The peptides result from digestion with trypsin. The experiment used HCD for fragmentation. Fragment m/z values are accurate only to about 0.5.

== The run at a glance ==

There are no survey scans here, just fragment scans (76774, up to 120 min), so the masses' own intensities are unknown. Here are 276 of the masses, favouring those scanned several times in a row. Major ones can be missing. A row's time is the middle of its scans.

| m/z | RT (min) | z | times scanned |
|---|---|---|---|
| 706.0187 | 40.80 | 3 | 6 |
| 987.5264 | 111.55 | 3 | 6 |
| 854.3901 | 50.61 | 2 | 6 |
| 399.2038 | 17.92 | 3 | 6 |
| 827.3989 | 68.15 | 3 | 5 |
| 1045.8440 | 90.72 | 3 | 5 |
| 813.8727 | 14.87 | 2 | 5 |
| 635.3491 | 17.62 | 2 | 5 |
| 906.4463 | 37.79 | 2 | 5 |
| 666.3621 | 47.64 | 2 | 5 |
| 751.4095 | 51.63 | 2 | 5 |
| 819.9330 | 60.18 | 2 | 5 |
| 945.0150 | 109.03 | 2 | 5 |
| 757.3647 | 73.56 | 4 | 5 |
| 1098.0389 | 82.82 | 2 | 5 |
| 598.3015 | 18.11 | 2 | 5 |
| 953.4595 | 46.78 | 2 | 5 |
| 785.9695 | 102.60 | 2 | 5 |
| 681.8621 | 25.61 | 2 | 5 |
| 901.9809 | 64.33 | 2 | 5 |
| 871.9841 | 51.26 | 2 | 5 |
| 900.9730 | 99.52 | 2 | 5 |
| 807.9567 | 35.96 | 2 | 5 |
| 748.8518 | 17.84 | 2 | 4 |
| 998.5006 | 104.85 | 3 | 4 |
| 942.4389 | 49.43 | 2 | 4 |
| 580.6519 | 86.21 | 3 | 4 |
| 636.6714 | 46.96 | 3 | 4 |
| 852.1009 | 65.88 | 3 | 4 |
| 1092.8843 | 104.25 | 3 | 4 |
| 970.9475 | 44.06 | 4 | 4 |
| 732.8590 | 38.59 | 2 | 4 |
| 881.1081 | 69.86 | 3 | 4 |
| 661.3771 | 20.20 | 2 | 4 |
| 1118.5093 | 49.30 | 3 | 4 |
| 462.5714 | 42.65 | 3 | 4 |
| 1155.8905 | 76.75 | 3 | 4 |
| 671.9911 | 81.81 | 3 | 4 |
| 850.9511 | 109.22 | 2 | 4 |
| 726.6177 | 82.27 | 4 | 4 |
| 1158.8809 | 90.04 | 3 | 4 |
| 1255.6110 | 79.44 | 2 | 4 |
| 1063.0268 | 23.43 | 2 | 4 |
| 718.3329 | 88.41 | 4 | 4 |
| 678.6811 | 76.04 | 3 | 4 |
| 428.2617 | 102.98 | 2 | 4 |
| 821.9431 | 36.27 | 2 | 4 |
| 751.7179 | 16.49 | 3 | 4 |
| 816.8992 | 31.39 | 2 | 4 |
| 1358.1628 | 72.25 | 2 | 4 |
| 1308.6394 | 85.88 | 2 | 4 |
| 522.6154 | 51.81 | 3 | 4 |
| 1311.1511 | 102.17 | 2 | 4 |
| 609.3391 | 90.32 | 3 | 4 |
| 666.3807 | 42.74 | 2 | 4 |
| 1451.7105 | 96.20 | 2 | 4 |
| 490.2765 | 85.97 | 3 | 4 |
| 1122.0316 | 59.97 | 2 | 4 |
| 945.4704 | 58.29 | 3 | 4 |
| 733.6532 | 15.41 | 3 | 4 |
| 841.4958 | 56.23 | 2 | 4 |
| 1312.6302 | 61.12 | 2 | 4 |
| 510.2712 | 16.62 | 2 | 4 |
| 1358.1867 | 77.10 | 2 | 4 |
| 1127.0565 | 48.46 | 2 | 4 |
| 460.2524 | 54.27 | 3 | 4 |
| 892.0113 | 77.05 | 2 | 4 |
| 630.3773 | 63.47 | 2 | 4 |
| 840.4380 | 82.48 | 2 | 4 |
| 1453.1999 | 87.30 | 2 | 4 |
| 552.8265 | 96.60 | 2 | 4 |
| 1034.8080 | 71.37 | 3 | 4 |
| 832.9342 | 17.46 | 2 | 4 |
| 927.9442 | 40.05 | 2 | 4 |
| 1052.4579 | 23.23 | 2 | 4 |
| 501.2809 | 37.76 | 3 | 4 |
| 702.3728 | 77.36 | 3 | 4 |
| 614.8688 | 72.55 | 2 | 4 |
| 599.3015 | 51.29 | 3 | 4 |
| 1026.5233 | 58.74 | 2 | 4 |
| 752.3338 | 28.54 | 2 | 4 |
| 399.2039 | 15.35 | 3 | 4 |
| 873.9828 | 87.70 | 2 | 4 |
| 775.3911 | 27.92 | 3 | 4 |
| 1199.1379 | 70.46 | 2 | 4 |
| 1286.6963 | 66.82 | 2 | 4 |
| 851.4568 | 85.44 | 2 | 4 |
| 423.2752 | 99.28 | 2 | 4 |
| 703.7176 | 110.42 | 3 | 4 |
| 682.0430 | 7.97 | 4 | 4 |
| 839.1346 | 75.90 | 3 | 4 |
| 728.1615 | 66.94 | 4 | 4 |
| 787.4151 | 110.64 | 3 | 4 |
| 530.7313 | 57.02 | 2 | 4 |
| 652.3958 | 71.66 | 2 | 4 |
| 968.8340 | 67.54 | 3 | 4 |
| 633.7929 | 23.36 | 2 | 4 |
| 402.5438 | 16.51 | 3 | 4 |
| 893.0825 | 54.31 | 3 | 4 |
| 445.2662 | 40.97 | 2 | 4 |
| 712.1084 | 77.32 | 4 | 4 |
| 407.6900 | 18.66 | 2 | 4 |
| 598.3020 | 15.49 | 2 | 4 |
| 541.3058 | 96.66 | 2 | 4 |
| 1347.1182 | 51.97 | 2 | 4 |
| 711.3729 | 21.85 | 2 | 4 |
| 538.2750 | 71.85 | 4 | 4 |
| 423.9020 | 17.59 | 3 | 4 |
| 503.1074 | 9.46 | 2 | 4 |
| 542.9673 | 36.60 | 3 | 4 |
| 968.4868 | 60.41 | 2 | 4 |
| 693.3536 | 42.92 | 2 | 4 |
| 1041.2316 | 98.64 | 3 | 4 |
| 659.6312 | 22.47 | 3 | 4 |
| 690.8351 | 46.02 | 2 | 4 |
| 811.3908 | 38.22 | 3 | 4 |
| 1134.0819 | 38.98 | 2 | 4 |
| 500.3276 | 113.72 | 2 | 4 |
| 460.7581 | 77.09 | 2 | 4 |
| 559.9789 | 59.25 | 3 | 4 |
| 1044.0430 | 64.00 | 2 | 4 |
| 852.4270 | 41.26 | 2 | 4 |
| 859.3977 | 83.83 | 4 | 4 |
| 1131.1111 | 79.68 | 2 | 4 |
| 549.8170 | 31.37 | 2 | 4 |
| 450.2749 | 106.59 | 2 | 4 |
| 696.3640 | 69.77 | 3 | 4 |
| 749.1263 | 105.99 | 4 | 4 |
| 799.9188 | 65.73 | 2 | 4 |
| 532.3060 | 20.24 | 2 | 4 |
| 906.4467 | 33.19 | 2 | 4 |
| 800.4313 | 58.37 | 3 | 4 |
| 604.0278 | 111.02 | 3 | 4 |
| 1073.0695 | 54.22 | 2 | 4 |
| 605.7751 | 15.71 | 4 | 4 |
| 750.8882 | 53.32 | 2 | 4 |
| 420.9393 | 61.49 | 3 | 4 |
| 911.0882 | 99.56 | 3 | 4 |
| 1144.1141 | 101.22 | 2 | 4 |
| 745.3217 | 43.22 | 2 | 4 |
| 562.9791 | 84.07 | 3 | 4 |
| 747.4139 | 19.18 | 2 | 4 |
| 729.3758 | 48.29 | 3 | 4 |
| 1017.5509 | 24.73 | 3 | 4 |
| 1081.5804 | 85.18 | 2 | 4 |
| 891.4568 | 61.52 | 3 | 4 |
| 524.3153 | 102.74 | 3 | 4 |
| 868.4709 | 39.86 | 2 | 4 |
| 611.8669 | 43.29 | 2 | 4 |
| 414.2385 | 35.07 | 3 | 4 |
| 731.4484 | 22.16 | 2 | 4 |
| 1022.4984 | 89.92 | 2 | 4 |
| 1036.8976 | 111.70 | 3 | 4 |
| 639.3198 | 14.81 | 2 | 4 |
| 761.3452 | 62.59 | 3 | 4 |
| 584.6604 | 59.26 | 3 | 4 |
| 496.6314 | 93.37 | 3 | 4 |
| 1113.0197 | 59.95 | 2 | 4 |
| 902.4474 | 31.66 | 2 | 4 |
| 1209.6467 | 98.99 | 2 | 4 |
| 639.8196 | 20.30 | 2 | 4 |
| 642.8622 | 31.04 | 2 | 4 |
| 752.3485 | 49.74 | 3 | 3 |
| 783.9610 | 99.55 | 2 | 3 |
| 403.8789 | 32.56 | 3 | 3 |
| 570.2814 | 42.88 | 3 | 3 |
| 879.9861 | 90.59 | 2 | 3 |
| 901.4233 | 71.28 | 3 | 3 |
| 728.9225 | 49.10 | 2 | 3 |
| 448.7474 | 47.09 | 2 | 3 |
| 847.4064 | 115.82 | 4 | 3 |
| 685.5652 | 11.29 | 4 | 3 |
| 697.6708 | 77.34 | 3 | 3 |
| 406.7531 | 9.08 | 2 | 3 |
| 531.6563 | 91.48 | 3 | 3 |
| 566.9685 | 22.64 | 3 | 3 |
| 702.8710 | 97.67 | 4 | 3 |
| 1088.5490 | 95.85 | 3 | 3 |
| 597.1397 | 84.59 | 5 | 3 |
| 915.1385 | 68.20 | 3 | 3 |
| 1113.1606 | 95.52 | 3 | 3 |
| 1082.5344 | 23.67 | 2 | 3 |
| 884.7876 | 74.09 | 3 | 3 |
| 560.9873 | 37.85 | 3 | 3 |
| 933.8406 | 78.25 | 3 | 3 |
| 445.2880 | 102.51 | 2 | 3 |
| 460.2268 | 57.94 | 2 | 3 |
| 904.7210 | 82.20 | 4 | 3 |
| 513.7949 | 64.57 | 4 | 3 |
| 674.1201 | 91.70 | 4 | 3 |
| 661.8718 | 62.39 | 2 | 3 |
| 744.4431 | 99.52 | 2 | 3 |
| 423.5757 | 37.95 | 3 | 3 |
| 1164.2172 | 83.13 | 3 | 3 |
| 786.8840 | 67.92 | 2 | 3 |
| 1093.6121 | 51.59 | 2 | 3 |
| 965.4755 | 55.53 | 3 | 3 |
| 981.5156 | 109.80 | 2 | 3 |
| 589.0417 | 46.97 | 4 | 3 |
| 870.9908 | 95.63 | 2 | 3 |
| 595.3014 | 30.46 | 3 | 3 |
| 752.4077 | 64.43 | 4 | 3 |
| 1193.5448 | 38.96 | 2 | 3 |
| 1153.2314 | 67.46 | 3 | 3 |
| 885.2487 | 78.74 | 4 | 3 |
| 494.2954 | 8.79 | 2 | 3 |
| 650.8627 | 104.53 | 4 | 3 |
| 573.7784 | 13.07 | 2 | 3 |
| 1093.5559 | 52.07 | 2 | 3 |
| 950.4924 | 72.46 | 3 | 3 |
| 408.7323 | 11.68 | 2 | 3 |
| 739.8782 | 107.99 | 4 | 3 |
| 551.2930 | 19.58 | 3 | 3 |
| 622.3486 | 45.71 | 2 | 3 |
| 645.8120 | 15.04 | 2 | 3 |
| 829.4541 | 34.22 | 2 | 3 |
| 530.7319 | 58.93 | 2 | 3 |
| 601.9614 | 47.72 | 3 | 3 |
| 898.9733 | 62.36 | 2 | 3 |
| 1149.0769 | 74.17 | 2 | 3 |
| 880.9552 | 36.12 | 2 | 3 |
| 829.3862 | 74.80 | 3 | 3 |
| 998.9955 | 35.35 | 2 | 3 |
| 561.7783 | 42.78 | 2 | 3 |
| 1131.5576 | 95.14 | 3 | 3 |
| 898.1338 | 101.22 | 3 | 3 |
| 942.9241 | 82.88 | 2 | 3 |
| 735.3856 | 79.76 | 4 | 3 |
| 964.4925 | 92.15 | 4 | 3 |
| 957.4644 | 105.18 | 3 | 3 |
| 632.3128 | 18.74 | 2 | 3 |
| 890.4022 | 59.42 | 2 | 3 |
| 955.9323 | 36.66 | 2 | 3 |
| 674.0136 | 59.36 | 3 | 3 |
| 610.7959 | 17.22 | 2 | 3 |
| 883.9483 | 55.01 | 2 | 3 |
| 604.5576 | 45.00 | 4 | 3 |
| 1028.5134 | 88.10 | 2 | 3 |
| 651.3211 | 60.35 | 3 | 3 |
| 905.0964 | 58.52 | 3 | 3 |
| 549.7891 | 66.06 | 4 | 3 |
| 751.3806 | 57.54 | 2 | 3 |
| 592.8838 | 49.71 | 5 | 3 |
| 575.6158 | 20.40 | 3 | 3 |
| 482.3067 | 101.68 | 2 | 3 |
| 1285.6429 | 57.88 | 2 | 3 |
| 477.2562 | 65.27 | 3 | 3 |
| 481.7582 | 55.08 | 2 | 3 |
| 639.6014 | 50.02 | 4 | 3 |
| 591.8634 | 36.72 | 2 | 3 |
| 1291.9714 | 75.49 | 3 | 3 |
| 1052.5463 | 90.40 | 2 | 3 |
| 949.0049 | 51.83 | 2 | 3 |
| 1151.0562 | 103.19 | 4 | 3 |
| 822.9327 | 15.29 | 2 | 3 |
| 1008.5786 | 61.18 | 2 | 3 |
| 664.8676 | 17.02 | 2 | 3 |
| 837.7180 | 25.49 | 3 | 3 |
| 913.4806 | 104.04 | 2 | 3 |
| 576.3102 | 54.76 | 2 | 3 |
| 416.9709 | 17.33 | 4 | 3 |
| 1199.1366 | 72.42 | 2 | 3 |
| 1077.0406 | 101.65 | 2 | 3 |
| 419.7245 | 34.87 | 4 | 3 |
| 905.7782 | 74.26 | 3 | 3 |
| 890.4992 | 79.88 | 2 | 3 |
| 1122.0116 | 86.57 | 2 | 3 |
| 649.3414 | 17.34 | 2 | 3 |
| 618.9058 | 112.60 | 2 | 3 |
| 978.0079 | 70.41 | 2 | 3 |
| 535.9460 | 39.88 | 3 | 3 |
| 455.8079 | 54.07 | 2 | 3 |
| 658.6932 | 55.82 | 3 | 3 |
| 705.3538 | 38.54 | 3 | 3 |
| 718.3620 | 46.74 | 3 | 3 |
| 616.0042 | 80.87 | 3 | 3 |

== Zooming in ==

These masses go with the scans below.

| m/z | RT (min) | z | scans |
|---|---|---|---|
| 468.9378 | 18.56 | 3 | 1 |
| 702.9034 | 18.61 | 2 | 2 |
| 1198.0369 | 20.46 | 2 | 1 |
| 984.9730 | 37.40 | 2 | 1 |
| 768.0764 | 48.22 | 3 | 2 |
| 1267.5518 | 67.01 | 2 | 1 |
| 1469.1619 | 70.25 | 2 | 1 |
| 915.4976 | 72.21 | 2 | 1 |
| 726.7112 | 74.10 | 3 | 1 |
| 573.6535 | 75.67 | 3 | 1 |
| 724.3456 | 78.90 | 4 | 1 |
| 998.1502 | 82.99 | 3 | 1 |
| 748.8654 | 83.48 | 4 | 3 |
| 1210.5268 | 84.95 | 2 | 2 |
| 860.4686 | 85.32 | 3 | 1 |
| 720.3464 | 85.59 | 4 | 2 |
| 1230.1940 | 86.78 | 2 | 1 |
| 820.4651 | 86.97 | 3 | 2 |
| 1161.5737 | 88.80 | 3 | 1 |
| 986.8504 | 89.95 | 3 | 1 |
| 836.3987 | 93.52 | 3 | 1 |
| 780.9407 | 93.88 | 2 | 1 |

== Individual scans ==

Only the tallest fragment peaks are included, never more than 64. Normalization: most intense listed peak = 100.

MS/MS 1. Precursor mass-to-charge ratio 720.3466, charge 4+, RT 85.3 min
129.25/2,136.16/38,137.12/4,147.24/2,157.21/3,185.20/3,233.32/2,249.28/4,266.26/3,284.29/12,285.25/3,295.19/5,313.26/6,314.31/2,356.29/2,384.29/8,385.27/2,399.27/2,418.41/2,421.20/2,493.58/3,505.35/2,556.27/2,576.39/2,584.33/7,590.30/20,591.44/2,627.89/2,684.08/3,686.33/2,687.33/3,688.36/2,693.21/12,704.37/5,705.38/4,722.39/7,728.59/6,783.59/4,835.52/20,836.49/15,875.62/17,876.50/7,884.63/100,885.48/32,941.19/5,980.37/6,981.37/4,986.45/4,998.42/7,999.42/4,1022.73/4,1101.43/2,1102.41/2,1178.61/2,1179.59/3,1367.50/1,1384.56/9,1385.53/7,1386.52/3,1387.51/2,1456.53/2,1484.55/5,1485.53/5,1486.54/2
Match: QEYTSLLYIPSQAPWDMWNRDHK (0.99)
Identified fragments:
- y2, 284.29
- y3, 399.27
- y7, 986.45
- y8, 1101.43
- y10, 1384.56
- y10^2+, 693.21
- y11^2+, 728.59
- y14^2+, 884.63
- y14^3+, 590.30
- y15^2+, 941.19
- y15^3+, 627.89
- y16^2+, 1022.73
- b3, 421.20
- b6, 722.39
- b7, 835.52
- b8, 998.42
- y2-18, 266.26
- y14-18^2+, 875.62
- b6-18, 704.37
- Imm-Y, 136.16
- b8 iso1, 999.42
- y8 iso1, 1102.41
- y10 iso1, 1385.53

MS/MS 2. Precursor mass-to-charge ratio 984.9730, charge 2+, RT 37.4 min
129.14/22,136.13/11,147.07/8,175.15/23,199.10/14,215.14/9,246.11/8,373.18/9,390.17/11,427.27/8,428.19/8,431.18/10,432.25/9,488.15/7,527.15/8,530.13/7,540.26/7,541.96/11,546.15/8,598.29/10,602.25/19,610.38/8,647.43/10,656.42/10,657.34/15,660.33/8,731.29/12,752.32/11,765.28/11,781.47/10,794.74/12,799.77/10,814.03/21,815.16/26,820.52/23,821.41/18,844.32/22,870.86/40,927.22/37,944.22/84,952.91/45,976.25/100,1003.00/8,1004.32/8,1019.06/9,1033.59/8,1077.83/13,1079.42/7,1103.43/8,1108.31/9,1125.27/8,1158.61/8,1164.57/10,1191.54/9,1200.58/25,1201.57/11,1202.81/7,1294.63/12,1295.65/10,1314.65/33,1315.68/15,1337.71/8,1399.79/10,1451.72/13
Match: QM(+15.99)NQHNGWLLEGQIER (0.99)
Identified fragments:
- y1, 175.15
- y5, 602.25
- y6, 731.29
- y7, 844.32
- y10, 1200.58
- y11, 1314.65
- y12, 1451.72
- b3, 390.17
- b9, 1125.27
- y4-18, 527.15
- y13-18^2+, 781.47
- b3-17, 373.18
- b6-17, 752.32
- prec-18^2+, 976.25
- y10 iso1, 1201.57
- y11 iso1, 1315.68

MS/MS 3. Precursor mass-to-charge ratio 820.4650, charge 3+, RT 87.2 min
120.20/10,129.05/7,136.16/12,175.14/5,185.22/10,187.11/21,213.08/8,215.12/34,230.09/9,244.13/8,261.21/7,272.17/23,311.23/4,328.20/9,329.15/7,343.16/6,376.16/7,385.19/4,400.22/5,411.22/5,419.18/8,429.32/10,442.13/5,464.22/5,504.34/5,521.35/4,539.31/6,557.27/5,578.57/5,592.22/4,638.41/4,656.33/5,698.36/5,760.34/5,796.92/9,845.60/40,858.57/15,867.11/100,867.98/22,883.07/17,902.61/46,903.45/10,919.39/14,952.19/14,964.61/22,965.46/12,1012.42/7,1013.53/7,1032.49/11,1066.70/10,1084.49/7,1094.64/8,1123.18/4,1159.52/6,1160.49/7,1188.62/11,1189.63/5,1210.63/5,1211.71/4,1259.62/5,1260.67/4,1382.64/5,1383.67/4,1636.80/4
Match: TLLTQVAPPGVTAHVVDVAK(+43.01)MIR (0.80) or other (0.20)
Identified fragments:
- y1, 175.14
- y3, 419.18
- y6, 760.34
- y10, 1210.63
- y12, 1382.64
- y16^2+, 867.11
- y16^3+, 578.57
- y17^2+, 902.61
- y18^2+, 952.19
- y20^2+, 1066.70
- y21^2+, 1123.18
- b2, 215.12
- b3, 328.20
- b4, 429.32
- b5, 557.27
- b6, 656.33
- b4-18, 411.22
- b6-18, 638.41
- a2, 187.11
- y10 iso1, 1211.71
- y12 iso1, 1383.67

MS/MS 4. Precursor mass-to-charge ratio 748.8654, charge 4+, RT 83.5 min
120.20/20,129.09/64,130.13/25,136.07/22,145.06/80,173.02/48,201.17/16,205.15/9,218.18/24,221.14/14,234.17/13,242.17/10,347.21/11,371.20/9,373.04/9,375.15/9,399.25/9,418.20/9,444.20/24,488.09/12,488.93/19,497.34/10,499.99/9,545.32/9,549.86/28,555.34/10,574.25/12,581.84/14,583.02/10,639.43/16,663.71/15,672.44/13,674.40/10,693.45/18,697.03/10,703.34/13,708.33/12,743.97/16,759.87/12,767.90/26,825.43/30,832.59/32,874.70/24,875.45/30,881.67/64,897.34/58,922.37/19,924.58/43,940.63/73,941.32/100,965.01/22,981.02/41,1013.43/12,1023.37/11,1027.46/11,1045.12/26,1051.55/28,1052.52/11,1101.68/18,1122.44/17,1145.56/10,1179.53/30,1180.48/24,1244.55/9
Match: TAMDDAWLKLVVDQEDADGRFATPEAK (0.99)
Identified fragments:
- y2, 218.18
- y3, 347.21
- y4, 444.20
- y5, 545.32
- y9^2+, 488.93
- y11^2+, 581.84
- y12^2+, 639.43
- y14^2+, 767.90
- y15^2+, 825.43
- y17^2+, 924.58
- y18^2+, 981.02
- y19^2+, 1045.12
- y20^2+, 1101.68
- y24^3+, 897.34
- b2, 173.02
- b10, 1145.56
- b11, 1244.55
- b12^2+, 672.44
- y1-18, 129.09
- a2, 145.06
- Imm-F, 120.20

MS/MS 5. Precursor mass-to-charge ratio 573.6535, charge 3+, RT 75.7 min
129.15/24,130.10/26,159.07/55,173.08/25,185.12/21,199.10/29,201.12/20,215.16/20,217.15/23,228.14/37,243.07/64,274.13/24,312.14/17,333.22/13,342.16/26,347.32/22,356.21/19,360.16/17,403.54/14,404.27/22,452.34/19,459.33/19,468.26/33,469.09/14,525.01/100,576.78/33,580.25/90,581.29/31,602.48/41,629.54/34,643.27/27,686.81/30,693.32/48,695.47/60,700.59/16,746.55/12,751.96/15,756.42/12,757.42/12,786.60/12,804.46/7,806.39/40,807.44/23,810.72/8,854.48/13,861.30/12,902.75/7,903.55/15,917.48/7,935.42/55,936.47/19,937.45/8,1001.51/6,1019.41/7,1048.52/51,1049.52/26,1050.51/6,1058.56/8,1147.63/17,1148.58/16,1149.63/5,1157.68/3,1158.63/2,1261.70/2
Match: ESINQVIELLGYKGR (0.99)
Identified fragments:
- y3, 360.16
- y5, 580.25
- y6, 693.32
- y6^2+, 347.32
- y7, 806.39
- y7^2+, 403.54
- y8, 935.42
- y8^2+, 468.26
- y9, 1048.52
- y9^2+, 525.01
- y10, 1147.63
- y12^2+, 695.47
- y13^2+, 751.96
- b2, 217.15
- y3-18, 342.16
- y8-18, 917.48
- y8-18^2+, 459.33
- y14-18^2+, 786.60
- b3-18, 312.14
- a6, 643.27
- y12-17^2+ or y12-18^2+, 686.81
- y5 iso1, 581.29
- y7 iso1, 807.44
- y8 iso1, 936.47
- y9 iso1, 1049.52

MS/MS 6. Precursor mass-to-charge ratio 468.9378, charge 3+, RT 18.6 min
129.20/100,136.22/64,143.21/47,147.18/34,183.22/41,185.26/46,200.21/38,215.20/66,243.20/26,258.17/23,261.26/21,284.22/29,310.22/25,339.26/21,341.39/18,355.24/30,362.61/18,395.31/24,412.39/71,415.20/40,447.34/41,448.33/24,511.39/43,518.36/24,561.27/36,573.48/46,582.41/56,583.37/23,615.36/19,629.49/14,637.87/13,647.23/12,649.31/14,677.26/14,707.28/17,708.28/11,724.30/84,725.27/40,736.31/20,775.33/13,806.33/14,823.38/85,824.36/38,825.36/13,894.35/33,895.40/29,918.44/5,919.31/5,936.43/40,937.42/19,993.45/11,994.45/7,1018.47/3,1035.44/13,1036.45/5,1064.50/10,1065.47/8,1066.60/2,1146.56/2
Match: KVLAVAVYNHYK (0.99)
Identified fragments:
- y1, 147.18
- y2, 310.22
- y3, 447.34
- y4, 561.27
- y5, 724.30
- y5^2+, 362.61
- y6, 823.38
- y7, 894.35
- y8, 993.45
- y9, 1064.50
- b5, 511.39
- b6, 582.41
- y1-18, 129.20
- y5-17, 707.28
- b4-17, 395.31
- a2, 200.21
- b7^2+ or b3, 341.39
- y6^2+ or b4, 412.39
- Imm-Y, 136.22
- b6 iso1, 583.37
- y5 iso1, 725.27
- y6 iso1, 824.36
- y8 iso1, 994.45
- y9 iso1, 1065.47

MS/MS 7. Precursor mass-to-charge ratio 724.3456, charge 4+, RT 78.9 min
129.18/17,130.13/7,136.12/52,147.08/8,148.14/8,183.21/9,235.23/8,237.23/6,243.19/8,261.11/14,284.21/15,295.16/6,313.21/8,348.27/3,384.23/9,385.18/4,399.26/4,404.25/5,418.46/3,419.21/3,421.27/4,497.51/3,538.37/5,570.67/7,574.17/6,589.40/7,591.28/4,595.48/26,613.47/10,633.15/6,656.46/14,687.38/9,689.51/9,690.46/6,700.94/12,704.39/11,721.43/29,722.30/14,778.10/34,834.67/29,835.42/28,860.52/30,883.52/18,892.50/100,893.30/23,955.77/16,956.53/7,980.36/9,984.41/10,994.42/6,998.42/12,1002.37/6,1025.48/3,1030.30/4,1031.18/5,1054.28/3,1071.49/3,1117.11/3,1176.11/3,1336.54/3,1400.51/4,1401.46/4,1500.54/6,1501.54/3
Compared with scan 1, the neutral mass is about 16.00 Da heavier. The peaks in common include that scan's b3, b7, b8, y2 and y3. Moved by the same mass, divided by the ion's charge: scan 1's y7 to 1002.37, y10 to 1400.51, y10^2+ to 700.94, y14^2+ to 892.50, y14^3+ to 595.48.
Match: QEYTSLLYIPSQAPWDM(+15.99)WNRDHK (0.99)
Identified fragments:
- y1, 147.08
- y2, 284.21
- y3, 399.26
- y7, 1002.37
- y10, 1400.51
- y10^2+, 700.94
- y14^2+, 892.50
- y14^3+, 595.48
- y15^3+, 633.15
- y16^3+, 687.38
- b3, 421.27
- b7, 835.42
- b8, 998.42
- y1-18, 129.18
- y4-17, 538.37
- y7-18, 984.41
- y14-18^2+, 883.52
- b3-17, 404.25
- b5-18, 591.28
- b6-18, 704.39
- b8-18, 980.36
- Imm-Y, 136.12
- y10 iso1, 1401.46

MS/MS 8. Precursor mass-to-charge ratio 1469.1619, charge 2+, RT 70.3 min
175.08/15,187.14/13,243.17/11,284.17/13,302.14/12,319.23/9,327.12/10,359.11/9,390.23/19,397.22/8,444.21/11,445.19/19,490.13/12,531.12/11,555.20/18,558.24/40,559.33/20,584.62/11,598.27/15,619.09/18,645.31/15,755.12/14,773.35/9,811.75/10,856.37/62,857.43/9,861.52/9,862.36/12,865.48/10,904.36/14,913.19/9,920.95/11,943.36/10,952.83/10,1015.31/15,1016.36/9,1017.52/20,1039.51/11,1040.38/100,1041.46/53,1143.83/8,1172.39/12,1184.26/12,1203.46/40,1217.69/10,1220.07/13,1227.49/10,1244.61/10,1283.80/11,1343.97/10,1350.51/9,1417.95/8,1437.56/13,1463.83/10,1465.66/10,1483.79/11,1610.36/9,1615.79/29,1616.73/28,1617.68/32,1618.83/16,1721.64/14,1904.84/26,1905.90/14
Match: TISIDENMEPSPTGDFYPSPNSPAAGSR (0.99)
Identified fragments:
- y1, 175.08
- y3, 319.23
- y4, 390.23
- y6, 558.24
- y7, 645.31
- y9, 856.37
- y10, 943.36
- y11, 1040.38
- y12, 1203.46
- y13, 1350.51
- y14, 1465.66
- y19, 1904.84
- y19^2+, 952.83
- y20^2+, 1017.52
- b3, 302.14
- b7, 773.35
- b8, 904.36
- y5-17, 444.21
- b3-18, 284.17
- b4-18, 397.22
- b9-18, 1015.31
- a2, 187.14
- y6 iso1, 559.33
- y9 iso1, 857.43
- y11 iso1, 1041.46
- y19 iso1, 1905.90

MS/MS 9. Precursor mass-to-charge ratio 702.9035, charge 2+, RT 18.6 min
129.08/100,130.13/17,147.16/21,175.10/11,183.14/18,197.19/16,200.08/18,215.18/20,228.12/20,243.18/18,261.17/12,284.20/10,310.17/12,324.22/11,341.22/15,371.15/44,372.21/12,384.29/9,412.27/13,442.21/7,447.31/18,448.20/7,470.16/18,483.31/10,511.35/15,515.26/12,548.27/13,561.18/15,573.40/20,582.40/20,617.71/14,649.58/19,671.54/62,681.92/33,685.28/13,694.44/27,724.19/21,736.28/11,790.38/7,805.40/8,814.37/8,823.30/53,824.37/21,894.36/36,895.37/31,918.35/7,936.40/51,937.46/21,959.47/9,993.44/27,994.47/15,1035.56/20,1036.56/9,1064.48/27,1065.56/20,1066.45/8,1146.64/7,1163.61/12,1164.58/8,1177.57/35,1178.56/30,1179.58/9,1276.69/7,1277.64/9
Same neutral mass as scan 6, in a different charge state and at about the same time. The peaks in common include scan 6's y2, y3, y4, y5, y6, y7, y8 and y9.
Match: KVLAVAVYNHYK (0.99)
Identified fragments:
- y1, 147.16
- y2, 310.17
- y3, 447.31
- y4, 561.18
- y5, 724.19
- y6, 823.30
- y7, 894.36
- y8, 993.44
- y9, 1064.48
- y10, 1177.57
- y11, 1276.69
- b2, 228.12
- b3, 341.22
- b4, 412.27
- b5, 511.35
- b6, 582.40
- b10^2+, 548.27
- y1-18, 129.08
- b3-17, 324.22
- a2, 200.08
- a4, 384.29
- a5, 483.31
- y3 iso1, 448.20
- y6 iso1, 824.37
- y8 iso1, 994.47
- y9 iso1, 1065.56
- y10 iso1, 1178.56

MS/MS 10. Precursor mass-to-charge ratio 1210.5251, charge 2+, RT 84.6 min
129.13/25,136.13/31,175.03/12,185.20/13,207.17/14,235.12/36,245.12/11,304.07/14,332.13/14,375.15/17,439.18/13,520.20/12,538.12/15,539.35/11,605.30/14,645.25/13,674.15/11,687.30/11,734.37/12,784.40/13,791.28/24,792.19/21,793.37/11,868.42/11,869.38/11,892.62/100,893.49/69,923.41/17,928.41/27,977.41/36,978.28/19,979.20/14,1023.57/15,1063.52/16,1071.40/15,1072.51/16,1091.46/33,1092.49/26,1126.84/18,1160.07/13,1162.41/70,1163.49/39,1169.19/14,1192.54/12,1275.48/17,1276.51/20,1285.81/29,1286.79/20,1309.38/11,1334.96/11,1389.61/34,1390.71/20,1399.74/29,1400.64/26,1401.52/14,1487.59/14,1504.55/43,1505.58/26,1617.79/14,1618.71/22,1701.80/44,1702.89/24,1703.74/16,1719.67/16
Match: YAMGDYTLDNLAN(+0.98)GEWREATE (0.90) or YAMGDYTLDN(+0.98)LANGEWREATE (0.05)
The fragments leave the site open.
Identified fragments for the first candidate:
- y5, 605.30
- y6, 791.28
- y8, 977.41
- y9, 1092.49
- y10, 1163.49
- y11, 1276.51
- y14, 1618.71
- y15, 1719.67
- b2, 235.12
- b5, 538.12
- y13-18, 1487.59
- y15-18, 1701.80
- b5-18, 520.20
- b7-18, 784.40
- a2, 207.17
- y8 iso1, 978.28
- y15-18 iso1, 1702.89

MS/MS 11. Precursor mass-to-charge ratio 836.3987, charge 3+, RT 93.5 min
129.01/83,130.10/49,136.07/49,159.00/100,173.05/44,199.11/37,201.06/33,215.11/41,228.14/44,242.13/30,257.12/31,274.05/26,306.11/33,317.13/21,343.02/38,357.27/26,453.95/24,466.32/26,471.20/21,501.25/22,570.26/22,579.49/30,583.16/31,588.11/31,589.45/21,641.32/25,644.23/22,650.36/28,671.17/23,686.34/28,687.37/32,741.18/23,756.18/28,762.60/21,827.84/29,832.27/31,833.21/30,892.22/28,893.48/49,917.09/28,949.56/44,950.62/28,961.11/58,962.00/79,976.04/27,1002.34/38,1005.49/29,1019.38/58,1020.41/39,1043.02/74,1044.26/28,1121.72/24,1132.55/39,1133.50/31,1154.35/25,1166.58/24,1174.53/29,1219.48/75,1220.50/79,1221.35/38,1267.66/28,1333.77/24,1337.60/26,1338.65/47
Match: no reliable match

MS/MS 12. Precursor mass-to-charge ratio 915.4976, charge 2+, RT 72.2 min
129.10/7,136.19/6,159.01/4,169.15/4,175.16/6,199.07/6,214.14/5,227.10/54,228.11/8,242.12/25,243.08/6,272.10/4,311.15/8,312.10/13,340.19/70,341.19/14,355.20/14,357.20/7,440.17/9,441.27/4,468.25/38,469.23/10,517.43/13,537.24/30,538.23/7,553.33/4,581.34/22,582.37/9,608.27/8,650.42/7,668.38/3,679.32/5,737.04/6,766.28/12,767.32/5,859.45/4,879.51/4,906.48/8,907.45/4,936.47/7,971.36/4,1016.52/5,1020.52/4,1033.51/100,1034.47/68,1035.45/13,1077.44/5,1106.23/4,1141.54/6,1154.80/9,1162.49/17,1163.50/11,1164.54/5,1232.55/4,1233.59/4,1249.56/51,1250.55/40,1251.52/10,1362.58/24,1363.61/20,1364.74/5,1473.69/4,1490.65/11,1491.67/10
Match: (+42.01)-ALLQISEPGLSAAPHQR (0.99)
Identified fragments:
- y1, 175.16
- y3, 440.17
- y4, 537.24
- y5, 608.27
- y6, 679.32
- y7, 766.28
- y8, 879.51
- y9, 936.47
- y10, 1033.51
- y10^2+, 517.43
- y11, 1162.49
- y12, 1249.56
- y13, 1362.58
- y14, 1490.65
- b2, 227.10
- b3, 340.19
- b4, 468.25
- b5, 581.34
- b6, 668.38
- y10-17, 1016.52
- y12-17, 1232.55
- y14-17, 1473.69
- b6-18, 650.42
- a2, 199.07
- a3, 312.10
- a5, 553.33
- prec-18^2+, 906.48
- y3 iso1, 441.27
- b4 iso1, 469.23
- y4 iso1, 538.23
- b5 iso1, 582.37
- y7 iso1, 767.32
- y10 iso1, 1034.47
- y11 iso1, 1163.50
- y12 iso1, 1250.55
- y13 iso1, 1363.61
- y14 iso1, 1491.67

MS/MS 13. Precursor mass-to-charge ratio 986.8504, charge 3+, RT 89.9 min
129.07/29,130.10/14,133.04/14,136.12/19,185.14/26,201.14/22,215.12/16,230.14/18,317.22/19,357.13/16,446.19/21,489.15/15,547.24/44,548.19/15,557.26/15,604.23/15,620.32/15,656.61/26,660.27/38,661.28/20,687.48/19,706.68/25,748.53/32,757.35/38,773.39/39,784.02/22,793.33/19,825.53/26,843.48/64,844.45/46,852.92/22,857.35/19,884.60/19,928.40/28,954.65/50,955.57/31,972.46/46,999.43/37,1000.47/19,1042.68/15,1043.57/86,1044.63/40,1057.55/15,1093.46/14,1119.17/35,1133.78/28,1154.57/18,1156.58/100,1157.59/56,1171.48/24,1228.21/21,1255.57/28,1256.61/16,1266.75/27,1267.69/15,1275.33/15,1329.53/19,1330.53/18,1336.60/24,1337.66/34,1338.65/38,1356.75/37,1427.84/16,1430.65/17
Match: EVASK(+42.01)ANDAAGDGTTTATVLAQAIITEGLK (0.75) or other (0.25)
Identified fragments:
- y3, 317.22
- y4, 446.19
- y5, 547.24
- y6, 660.27
- y7, 773.39
- y8, 844.45
- y9, 972.46
- y10, 1043.57
- y11, 1156.58
- y12, 1255.57
- y13, 1356.75
- y14, 1427.84
- b5, 557.26
- b8, 857.35
- b9, 928.40
- b10, 999.43
- b12, 1171.48
- b14, 1329.53
- b15, 1430.65
- b23^2+, 1093.46
- y1-18, 129.07
- y22-18^2+, 1042.68
- b16-18^2+, 757.35
- b18-18^2+, 843.48
- a2, 201.14
- b17-17^2+ or b17-18^2+, 793.33
- y5 iso1, 548.19
- y6 iso1, 661.28
- b10 iso1, 1000.47
- y10 iso1, 1044.63
- y11 iso1, 1157.59
- y12 iso1, 1256.61
- b14 iso1, 1330.53

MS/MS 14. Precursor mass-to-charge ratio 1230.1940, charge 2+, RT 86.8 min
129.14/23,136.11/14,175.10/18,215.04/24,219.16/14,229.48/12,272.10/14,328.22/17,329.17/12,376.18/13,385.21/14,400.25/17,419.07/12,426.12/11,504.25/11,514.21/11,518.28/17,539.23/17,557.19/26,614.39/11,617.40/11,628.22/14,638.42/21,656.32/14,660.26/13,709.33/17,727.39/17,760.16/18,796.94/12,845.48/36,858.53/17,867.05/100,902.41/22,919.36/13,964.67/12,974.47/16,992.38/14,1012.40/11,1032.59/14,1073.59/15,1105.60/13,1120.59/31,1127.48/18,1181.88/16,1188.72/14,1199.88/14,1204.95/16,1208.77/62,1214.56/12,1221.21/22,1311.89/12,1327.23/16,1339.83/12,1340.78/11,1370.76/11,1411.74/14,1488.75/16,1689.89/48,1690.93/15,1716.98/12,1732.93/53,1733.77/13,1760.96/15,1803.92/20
Match: no confident match

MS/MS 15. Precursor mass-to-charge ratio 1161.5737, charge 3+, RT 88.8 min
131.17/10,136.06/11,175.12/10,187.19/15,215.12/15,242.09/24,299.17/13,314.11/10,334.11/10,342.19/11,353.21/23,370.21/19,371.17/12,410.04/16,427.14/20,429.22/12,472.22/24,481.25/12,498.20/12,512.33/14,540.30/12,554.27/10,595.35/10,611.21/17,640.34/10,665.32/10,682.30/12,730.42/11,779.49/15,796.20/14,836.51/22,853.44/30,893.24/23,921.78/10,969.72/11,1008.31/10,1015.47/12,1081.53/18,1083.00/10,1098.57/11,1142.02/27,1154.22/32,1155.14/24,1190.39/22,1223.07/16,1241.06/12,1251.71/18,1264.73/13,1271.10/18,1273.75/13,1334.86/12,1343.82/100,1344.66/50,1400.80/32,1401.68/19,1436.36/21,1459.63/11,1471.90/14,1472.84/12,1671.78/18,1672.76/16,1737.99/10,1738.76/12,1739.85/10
Match: LQQGLAAN(+0.98)PSGYGPLTELPDWSFADGRPAPPMK (0.85) or LQQGLAANPSGYGPLTELPDWSFADGRPAPPMK picked at isotope +1 (0.10)
The extra dalton could be deamidation or an isotope peak.
Identified fragments for the first candidate:
- y4, 472.22
- y6, 640.34
- y8, 853.44
- y12, 1273.75
- y13, 1459.63
- y13^2+, 730.42
- y15, 1671.78
- y16^2+, 893.24
- y18^2+, 1008.31
- y21^2+, 1142.02
- y23^2+, 1251.71
- y25^2+, 1343.82
- y26^2+, 1400.80
- b2, 242.09
- b3, 370.21
- b4, 427.14
- b5, 540.30
- b6, 611.21
- b7, 682.30
- b3-17, 353.21
- b7-17, 665.32
- a3, 342.19
- a5, 512.33
- y15^2+ or y8-17, 836.51
- y22^2+ or b23^2+, 1223.07
- Imm-Y, 136.06
- y15 iso1, 1672.76

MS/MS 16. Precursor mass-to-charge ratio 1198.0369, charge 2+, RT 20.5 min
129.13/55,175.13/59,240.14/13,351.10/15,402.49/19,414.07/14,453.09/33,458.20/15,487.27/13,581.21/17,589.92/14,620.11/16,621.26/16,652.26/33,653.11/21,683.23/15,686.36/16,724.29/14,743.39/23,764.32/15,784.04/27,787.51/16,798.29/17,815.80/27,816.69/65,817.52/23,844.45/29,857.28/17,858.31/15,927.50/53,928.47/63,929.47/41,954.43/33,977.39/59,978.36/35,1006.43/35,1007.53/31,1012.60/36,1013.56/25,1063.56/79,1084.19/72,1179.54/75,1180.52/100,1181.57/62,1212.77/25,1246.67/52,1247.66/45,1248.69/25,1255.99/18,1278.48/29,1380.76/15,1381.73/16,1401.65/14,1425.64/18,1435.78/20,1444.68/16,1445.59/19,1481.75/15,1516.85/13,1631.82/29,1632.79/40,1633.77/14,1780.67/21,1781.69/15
Match: VEKEEAGGGGGGGISEEEAAQYDR (0.90)
Identified fragments:
- y1, 175.13
- y3, 453.09
- y4, 581.21
- y5, 652.26
- y14, 1481.75
- y16^2+, 798.29
- y19, 1780.67
- y22^2+, 1084.19
- b6, 686.36
- b7, 743.39
- b9, 857.28
- b11-17, 954.43
- a4, 458.20
- b14-18 or y10-17, 1180.52
- y19 iso1, 1781.69

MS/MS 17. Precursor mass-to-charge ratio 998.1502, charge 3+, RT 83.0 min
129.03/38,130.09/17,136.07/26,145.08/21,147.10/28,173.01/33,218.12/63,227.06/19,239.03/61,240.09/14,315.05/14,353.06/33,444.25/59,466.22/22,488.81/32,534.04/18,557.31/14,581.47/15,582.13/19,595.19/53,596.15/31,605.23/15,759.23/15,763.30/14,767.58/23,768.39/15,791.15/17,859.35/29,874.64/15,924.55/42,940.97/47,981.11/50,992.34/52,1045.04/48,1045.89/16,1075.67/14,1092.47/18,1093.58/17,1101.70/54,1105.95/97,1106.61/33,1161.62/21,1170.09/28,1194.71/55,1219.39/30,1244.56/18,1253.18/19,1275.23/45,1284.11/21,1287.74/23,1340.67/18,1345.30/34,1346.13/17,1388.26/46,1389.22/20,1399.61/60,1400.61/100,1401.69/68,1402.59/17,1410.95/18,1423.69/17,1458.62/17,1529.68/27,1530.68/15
The same neutral mass as scan 4, in a different charge state and at about the same time. Recurring here: that scan's b11, y2, y4, y9^2+, y17^2+, y18^2+, y19^2+ and y20^2+.
Match: TAMDDAWLKLVVDQEDADGRFATPEAK (0.99)
Identified fragments:
- y1, 147.10
- y2, 218.12
- y4, 444.25
- y7, 763.30
- y9^2+, 488.81
- y17^2+, 924.55
- y18^2+, 981.11
- y19^2+, 1045.04
- y20^2+, 1101.70
- y21^2+, 1194.71
- y23^2+, 1287.74
- y24^2+, 1345.30
- y25^2+, 1410.95
- y25^3+, 940.97
- b2, 173.01
- b5, 534.04
- b6, 605.23
- b7, 791.15
- b11, 1244.56
- b13, 1458.62
- b23^2+, 1275.23
- b25^2+, 1388.26
- b26^2+, 1423.69
- y1-18, 129.03
- b20-18^2+, 1106.61
- a2, 145.08
- prec-18^3+, 992.34

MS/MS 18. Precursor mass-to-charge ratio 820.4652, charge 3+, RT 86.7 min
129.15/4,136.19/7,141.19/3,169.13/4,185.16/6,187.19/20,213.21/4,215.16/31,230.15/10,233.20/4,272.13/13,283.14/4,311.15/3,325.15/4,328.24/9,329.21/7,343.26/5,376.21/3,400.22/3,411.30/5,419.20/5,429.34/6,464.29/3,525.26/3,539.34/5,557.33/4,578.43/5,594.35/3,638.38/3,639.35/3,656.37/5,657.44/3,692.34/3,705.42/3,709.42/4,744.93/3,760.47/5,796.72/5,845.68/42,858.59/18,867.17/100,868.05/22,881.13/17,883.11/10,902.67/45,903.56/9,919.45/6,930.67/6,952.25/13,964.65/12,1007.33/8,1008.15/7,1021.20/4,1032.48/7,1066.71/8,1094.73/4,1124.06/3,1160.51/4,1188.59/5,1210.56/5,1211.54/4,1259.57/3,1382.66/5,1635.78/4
Match: TLLTQVAPPGVTAHVVDVAK(+43.01)MIR (0.80) or other (0.20)
Identified fragments:
- y3, 419.20
- y6, 760.47
- y10, 1210.56
- y12, 1382.66
- y15, 1635.78
- y16^2+, 867.17
- y17^2+, 902.67
- y18^2+, 952.25
- y20^2+, 1066.71
- b2, 215.16
- b3, 328.24
- b4, 429.34
- b5, 557.33
- b6, 656.37
- b20^2+, 1021.20
- b4-18, 411.30
- b6-18, 638.38
- b7-18, 709.42
- a2, 187.19
- y10 iso1, 1211.54

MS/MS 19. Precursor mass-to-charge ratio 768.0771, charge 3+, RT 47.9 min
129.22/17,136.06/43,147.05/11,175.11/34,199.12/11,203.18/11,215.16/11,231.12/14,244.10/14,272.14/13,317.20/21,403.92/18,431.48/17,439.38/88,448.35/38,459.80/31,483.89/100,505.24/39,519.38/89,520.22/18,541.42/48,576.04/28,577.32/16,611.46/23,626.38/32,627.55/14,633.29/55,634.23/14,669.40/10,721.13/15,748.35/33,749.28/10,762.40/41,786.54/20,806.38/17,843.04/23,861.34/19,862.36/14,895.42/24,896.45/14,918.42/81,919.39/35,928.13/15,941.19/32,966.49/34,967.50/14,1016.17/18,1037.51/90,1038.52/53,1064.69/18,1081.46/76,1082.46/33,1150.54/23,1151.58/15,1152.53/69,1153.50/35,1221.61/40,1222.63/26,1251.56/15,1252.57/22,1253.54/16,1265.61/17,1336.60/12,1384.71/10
Match: RIINEPTAAALAYGLDKGTGN(+0.98)R (0.85) or other (0.15)
Identified fragments:
- y1, 175.11
- y5, 505.24
- y6, 633.29
- y6^2+, 317.20
- y7, 748.35
- y8, 861.34
- y8^2+, 431.48
- y9, 918.42
- y9^2+, 459.80
- y10, 1081.46
- y10^2+, 541.42
- y11, 1152.53
- y12, 1265.61
- y13, 1336.60
- b5, 626.38
- b8, 895.42
- b9, 966.49
- b9^2+, 483.89
- b10, 1037.51
- b10^2+, 519.38
- b11, 1150.54
- b11^2+, 576.04
- b12, 1221.61
- b12^2+, 611.46
- b13, 1384.71
- b18^2+, 928.13
- y2-18, 272.14
- b7-18, 806.38
- b8^2+ or y4, 448.35
- b21^2+ or y21-18^2+, 1064.69
- prec-18^3+, 762.40
- Imm-Y, 136.06
- b5 iso1, 627.55
- y6 iso1, 634.23
- y7 iso1, 749.28
- b8 iso1, 896.45
- y9 iso1, 919.39
- b9 iso1, 967.50
- b10 iso1, 1038.52
- y10 iso1, 1082.46
- b11 iso1, 1151.58
- y11 iso1, 1153.50
- b12 iso1, 1222.63

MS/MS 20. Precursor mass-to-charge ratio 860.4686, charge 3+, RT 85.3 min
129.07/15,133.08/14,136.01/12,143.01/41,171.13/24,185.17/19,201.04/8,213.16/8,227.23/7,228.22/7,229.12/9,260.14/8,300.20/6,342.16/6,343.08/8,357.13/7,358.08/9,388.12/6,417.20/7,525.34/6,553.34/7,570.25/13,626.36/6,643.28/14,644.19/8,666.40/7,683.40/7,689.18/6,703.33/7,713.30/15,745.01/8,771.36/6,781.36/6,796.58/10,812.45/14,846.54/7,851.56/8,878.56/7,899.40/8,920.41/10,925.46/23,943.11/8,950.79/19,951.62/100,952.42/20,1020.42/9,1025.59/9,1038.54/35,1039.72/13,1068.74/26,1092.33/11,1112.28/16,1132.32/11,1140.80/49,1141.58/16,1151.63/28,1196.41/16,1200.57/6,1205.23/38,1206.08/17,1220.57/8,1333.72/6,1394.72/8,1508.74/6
Match: AVEGSSFPLVALLVRGDHELNEVK (0.90)
Identified fragments:
- y15^2+, 846.54
- y17^2+, 951.62
- y19^2+, 1068.74
- y20^2+, 1112.28
- y21^2+, 1140.80
- y22^2+, 1205.23
- b2, 171.13
- b3, 300.20
- b13^2+, 643.28
- b18^2+, 925.46
- y1-18, 129.07
- y2-17, 229.12
- y3-17, 358.08
- y6-18, 713.30
- y7-17, 851.56
- b14-18^2+, 683.40
- a2, 143.01
- y10 or y22-18^2+, 1196.41

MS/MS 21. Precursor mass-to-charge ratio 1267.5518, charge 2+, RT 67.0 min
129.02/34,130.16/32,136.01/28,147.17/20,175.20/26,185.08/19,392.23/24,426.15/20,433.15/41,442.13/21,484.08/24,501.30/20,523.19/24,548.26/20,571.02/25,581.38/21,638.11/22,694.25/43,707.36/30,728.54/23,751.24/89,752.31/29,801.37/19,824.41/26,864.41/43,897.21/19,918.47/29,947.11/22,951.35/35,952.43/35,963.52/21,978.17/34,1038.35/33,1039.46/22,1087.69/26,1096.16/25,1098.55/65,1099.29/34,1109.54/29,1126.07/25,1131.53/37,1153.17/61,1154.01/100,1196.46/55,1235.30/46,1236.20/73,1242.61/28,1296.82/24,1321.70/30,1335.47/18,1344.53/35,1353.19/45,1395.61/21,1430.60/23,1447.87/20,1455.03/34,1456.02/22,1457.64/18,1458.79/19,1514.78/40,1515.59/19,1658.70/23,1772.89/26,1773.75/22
Match: GSFGYSYGGGSGGGFSASSLGGGFGGGSR (0.99)
Identified fragments:
- y5, 433.15
- y8, 694.25
- y9, 751.24
- y10, 864.41
- y11, 951.35
- y12, 1038.35
- y13, 1109.54
- y14, 1196.46
- y17, 1457.64
- y18, 1514.78
- y20, 1658.70
- y22, 1772.89
- a5, 484.08
- y19^2+ or b8-18, 801.37
- Imm-Y, 136.01
- y9 iso1, 752.31
- y12 iso1, 1039.46
- y17 iso1, 1458.79
- y18 iso1, 1515.59
- y22 iso1, 1773.75

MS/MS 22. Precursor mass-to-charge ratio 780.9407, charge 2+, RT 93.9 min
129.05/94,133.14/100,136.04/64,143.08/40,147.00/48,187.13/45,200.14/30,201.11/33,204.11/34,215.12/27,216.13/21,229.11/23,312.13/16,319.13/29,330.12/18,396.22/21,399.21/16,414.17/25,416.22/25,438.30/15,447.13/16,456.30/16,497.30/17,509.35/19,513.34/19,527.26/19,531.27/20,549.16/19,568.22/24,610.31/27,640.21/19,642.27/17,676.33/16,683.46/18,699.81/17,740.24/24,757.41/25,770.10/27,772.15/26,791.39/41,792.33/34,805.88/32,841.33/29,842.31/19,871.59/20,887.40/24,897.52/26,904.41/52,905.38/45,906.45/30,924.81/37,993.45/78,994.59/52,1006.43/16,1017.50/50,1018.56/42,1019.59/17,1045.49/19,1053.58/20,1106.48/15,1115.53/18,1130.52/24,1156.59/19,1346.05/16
Match: QSNTLLIFIN(+0.98)QIR (0.98)
Identified fragments:
- y3, 416.22
- y4, 531.27
- y6, 791.39
- y6^2+, 396.22
- y7, 904.41
- y8, 1017.50
- y8^2+, 509.35
- y9, 1130.52
- b3, 330.12
- y3-17, 399.21
- y4-18, 513.34
- y7-17, 887.40
- b3-18, 312.13
- b4-17, 414.17
- b5-17, 527.26
- b6-17, 640.21
- prec-18^2+, 772.15

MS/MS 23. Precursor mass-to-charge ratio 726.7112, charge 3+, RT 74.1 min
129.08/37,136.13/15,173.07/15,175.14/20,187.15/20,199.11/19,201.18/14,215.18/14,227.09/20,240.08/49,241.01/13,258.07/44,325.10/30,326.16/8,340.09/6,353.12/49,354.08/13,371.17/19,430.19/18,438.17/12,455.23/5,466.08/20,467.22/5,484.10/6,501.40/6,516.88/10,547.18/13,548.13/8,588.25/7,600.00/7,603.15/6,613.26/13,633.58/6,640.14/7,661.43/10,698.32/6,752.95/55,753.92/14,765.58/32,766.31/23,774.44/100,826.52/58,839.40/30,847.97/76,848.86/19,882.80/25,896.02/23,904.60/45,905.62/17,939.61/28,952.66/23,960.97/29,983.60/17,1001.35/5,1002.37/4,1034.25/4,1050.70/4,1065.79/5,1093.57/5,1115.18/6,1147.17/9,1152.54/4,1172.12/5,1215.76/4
Match: EQIIFPEIDYDK(+43.01)VDRVR (0.75) or other (0.25)
Identified fragments:
- y1, 175.14
- y3, 430.19
- y8, 1093.57
- y8^2+, 547.18
- y10^2+, 661.43
- y12^2+, 774.44
- y12^3+, 516.88
- y13^2+, 847.97
- y14^2+, 904.60
- y15^2+, 960.97
- b2, 258.07
- b3, 371.17
- b4, 484.10
- y12-18^2+, 765.58
- b2-18, 240.08
- b3-18, 353.12
- b5-18, 613.26
- y7^2+ or b4-18, 466.08
- Imm-Y, 136.13
- b3-18 iso1, 354.08

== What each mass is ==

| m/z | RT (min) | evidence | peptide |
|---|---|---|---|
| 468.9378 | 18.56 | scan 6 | KVLAVAVYNHYK |
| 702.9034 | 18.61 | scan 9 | KVLAVAVYNHYK |
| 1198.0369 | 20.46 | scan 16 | VEKEEAGGGGGGGISEEEAAQYDR |
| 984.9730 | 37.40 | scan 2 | QM(+15.99)NQHNGWLLEGQIER |
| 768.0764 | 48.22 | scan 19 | RIINEPTAAALAYGLDKGTGN(+0.98)R |
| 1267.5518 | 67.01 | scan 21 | GSFGYSYGGGSGGGFSASSLGGGFGGGSR |
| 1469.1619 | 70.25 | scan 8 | TISIDENMEPSPTGDFYPSPNSPAAGSR |
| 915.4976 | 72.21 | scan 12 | (+42.01)-ALLQISEPGLSAAPHQR |
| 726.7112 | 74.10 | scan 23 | EQIIFPEIDYDK(+43.01)VDRVR (uncertain) |
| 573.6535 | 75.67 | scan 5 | ESINQVIELLGYKGR |
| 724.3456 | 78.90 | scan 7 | QEYTSLLYIPSQAPWDM(+15.99)WNRDHK |
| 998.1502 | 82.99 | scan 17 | TAMDDAWLKLVVDQEDADGRFATPEAK |
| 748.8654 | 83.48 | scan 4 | TAMDDAWLKLVVDQEDADGRFATPEAK |
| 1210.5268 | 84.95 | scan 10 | YAMGDYTLDNLAN(+0.98)GEWREATE (site uncertain) |
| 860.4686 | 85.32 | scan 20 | AVEGSSFPLVALLVRGDHELNEVK |
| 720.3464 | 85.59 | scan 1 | QEYTSLLYIPSQAPWDMWNRDHK |
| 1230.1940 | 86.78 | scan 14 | unassigned |
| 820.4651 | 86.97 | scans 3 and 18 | TLLTQVAPPGVTAHVVDVAK(+43.01)MIR (uncertain) |
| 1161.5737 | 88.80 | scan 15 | LQQGLAAN(+0.98)PSGYGPLTELPDWSFADGRPAPPMK |
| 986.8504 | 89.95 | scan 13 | EVASK(+42.01)ANDAAGDGTTTATVLAQAIITEGLK (uncertain) |
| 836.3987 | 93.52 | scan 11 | unassigned |
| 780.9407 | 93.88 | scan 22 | QSNTLLIFIN(+0.98)QIR |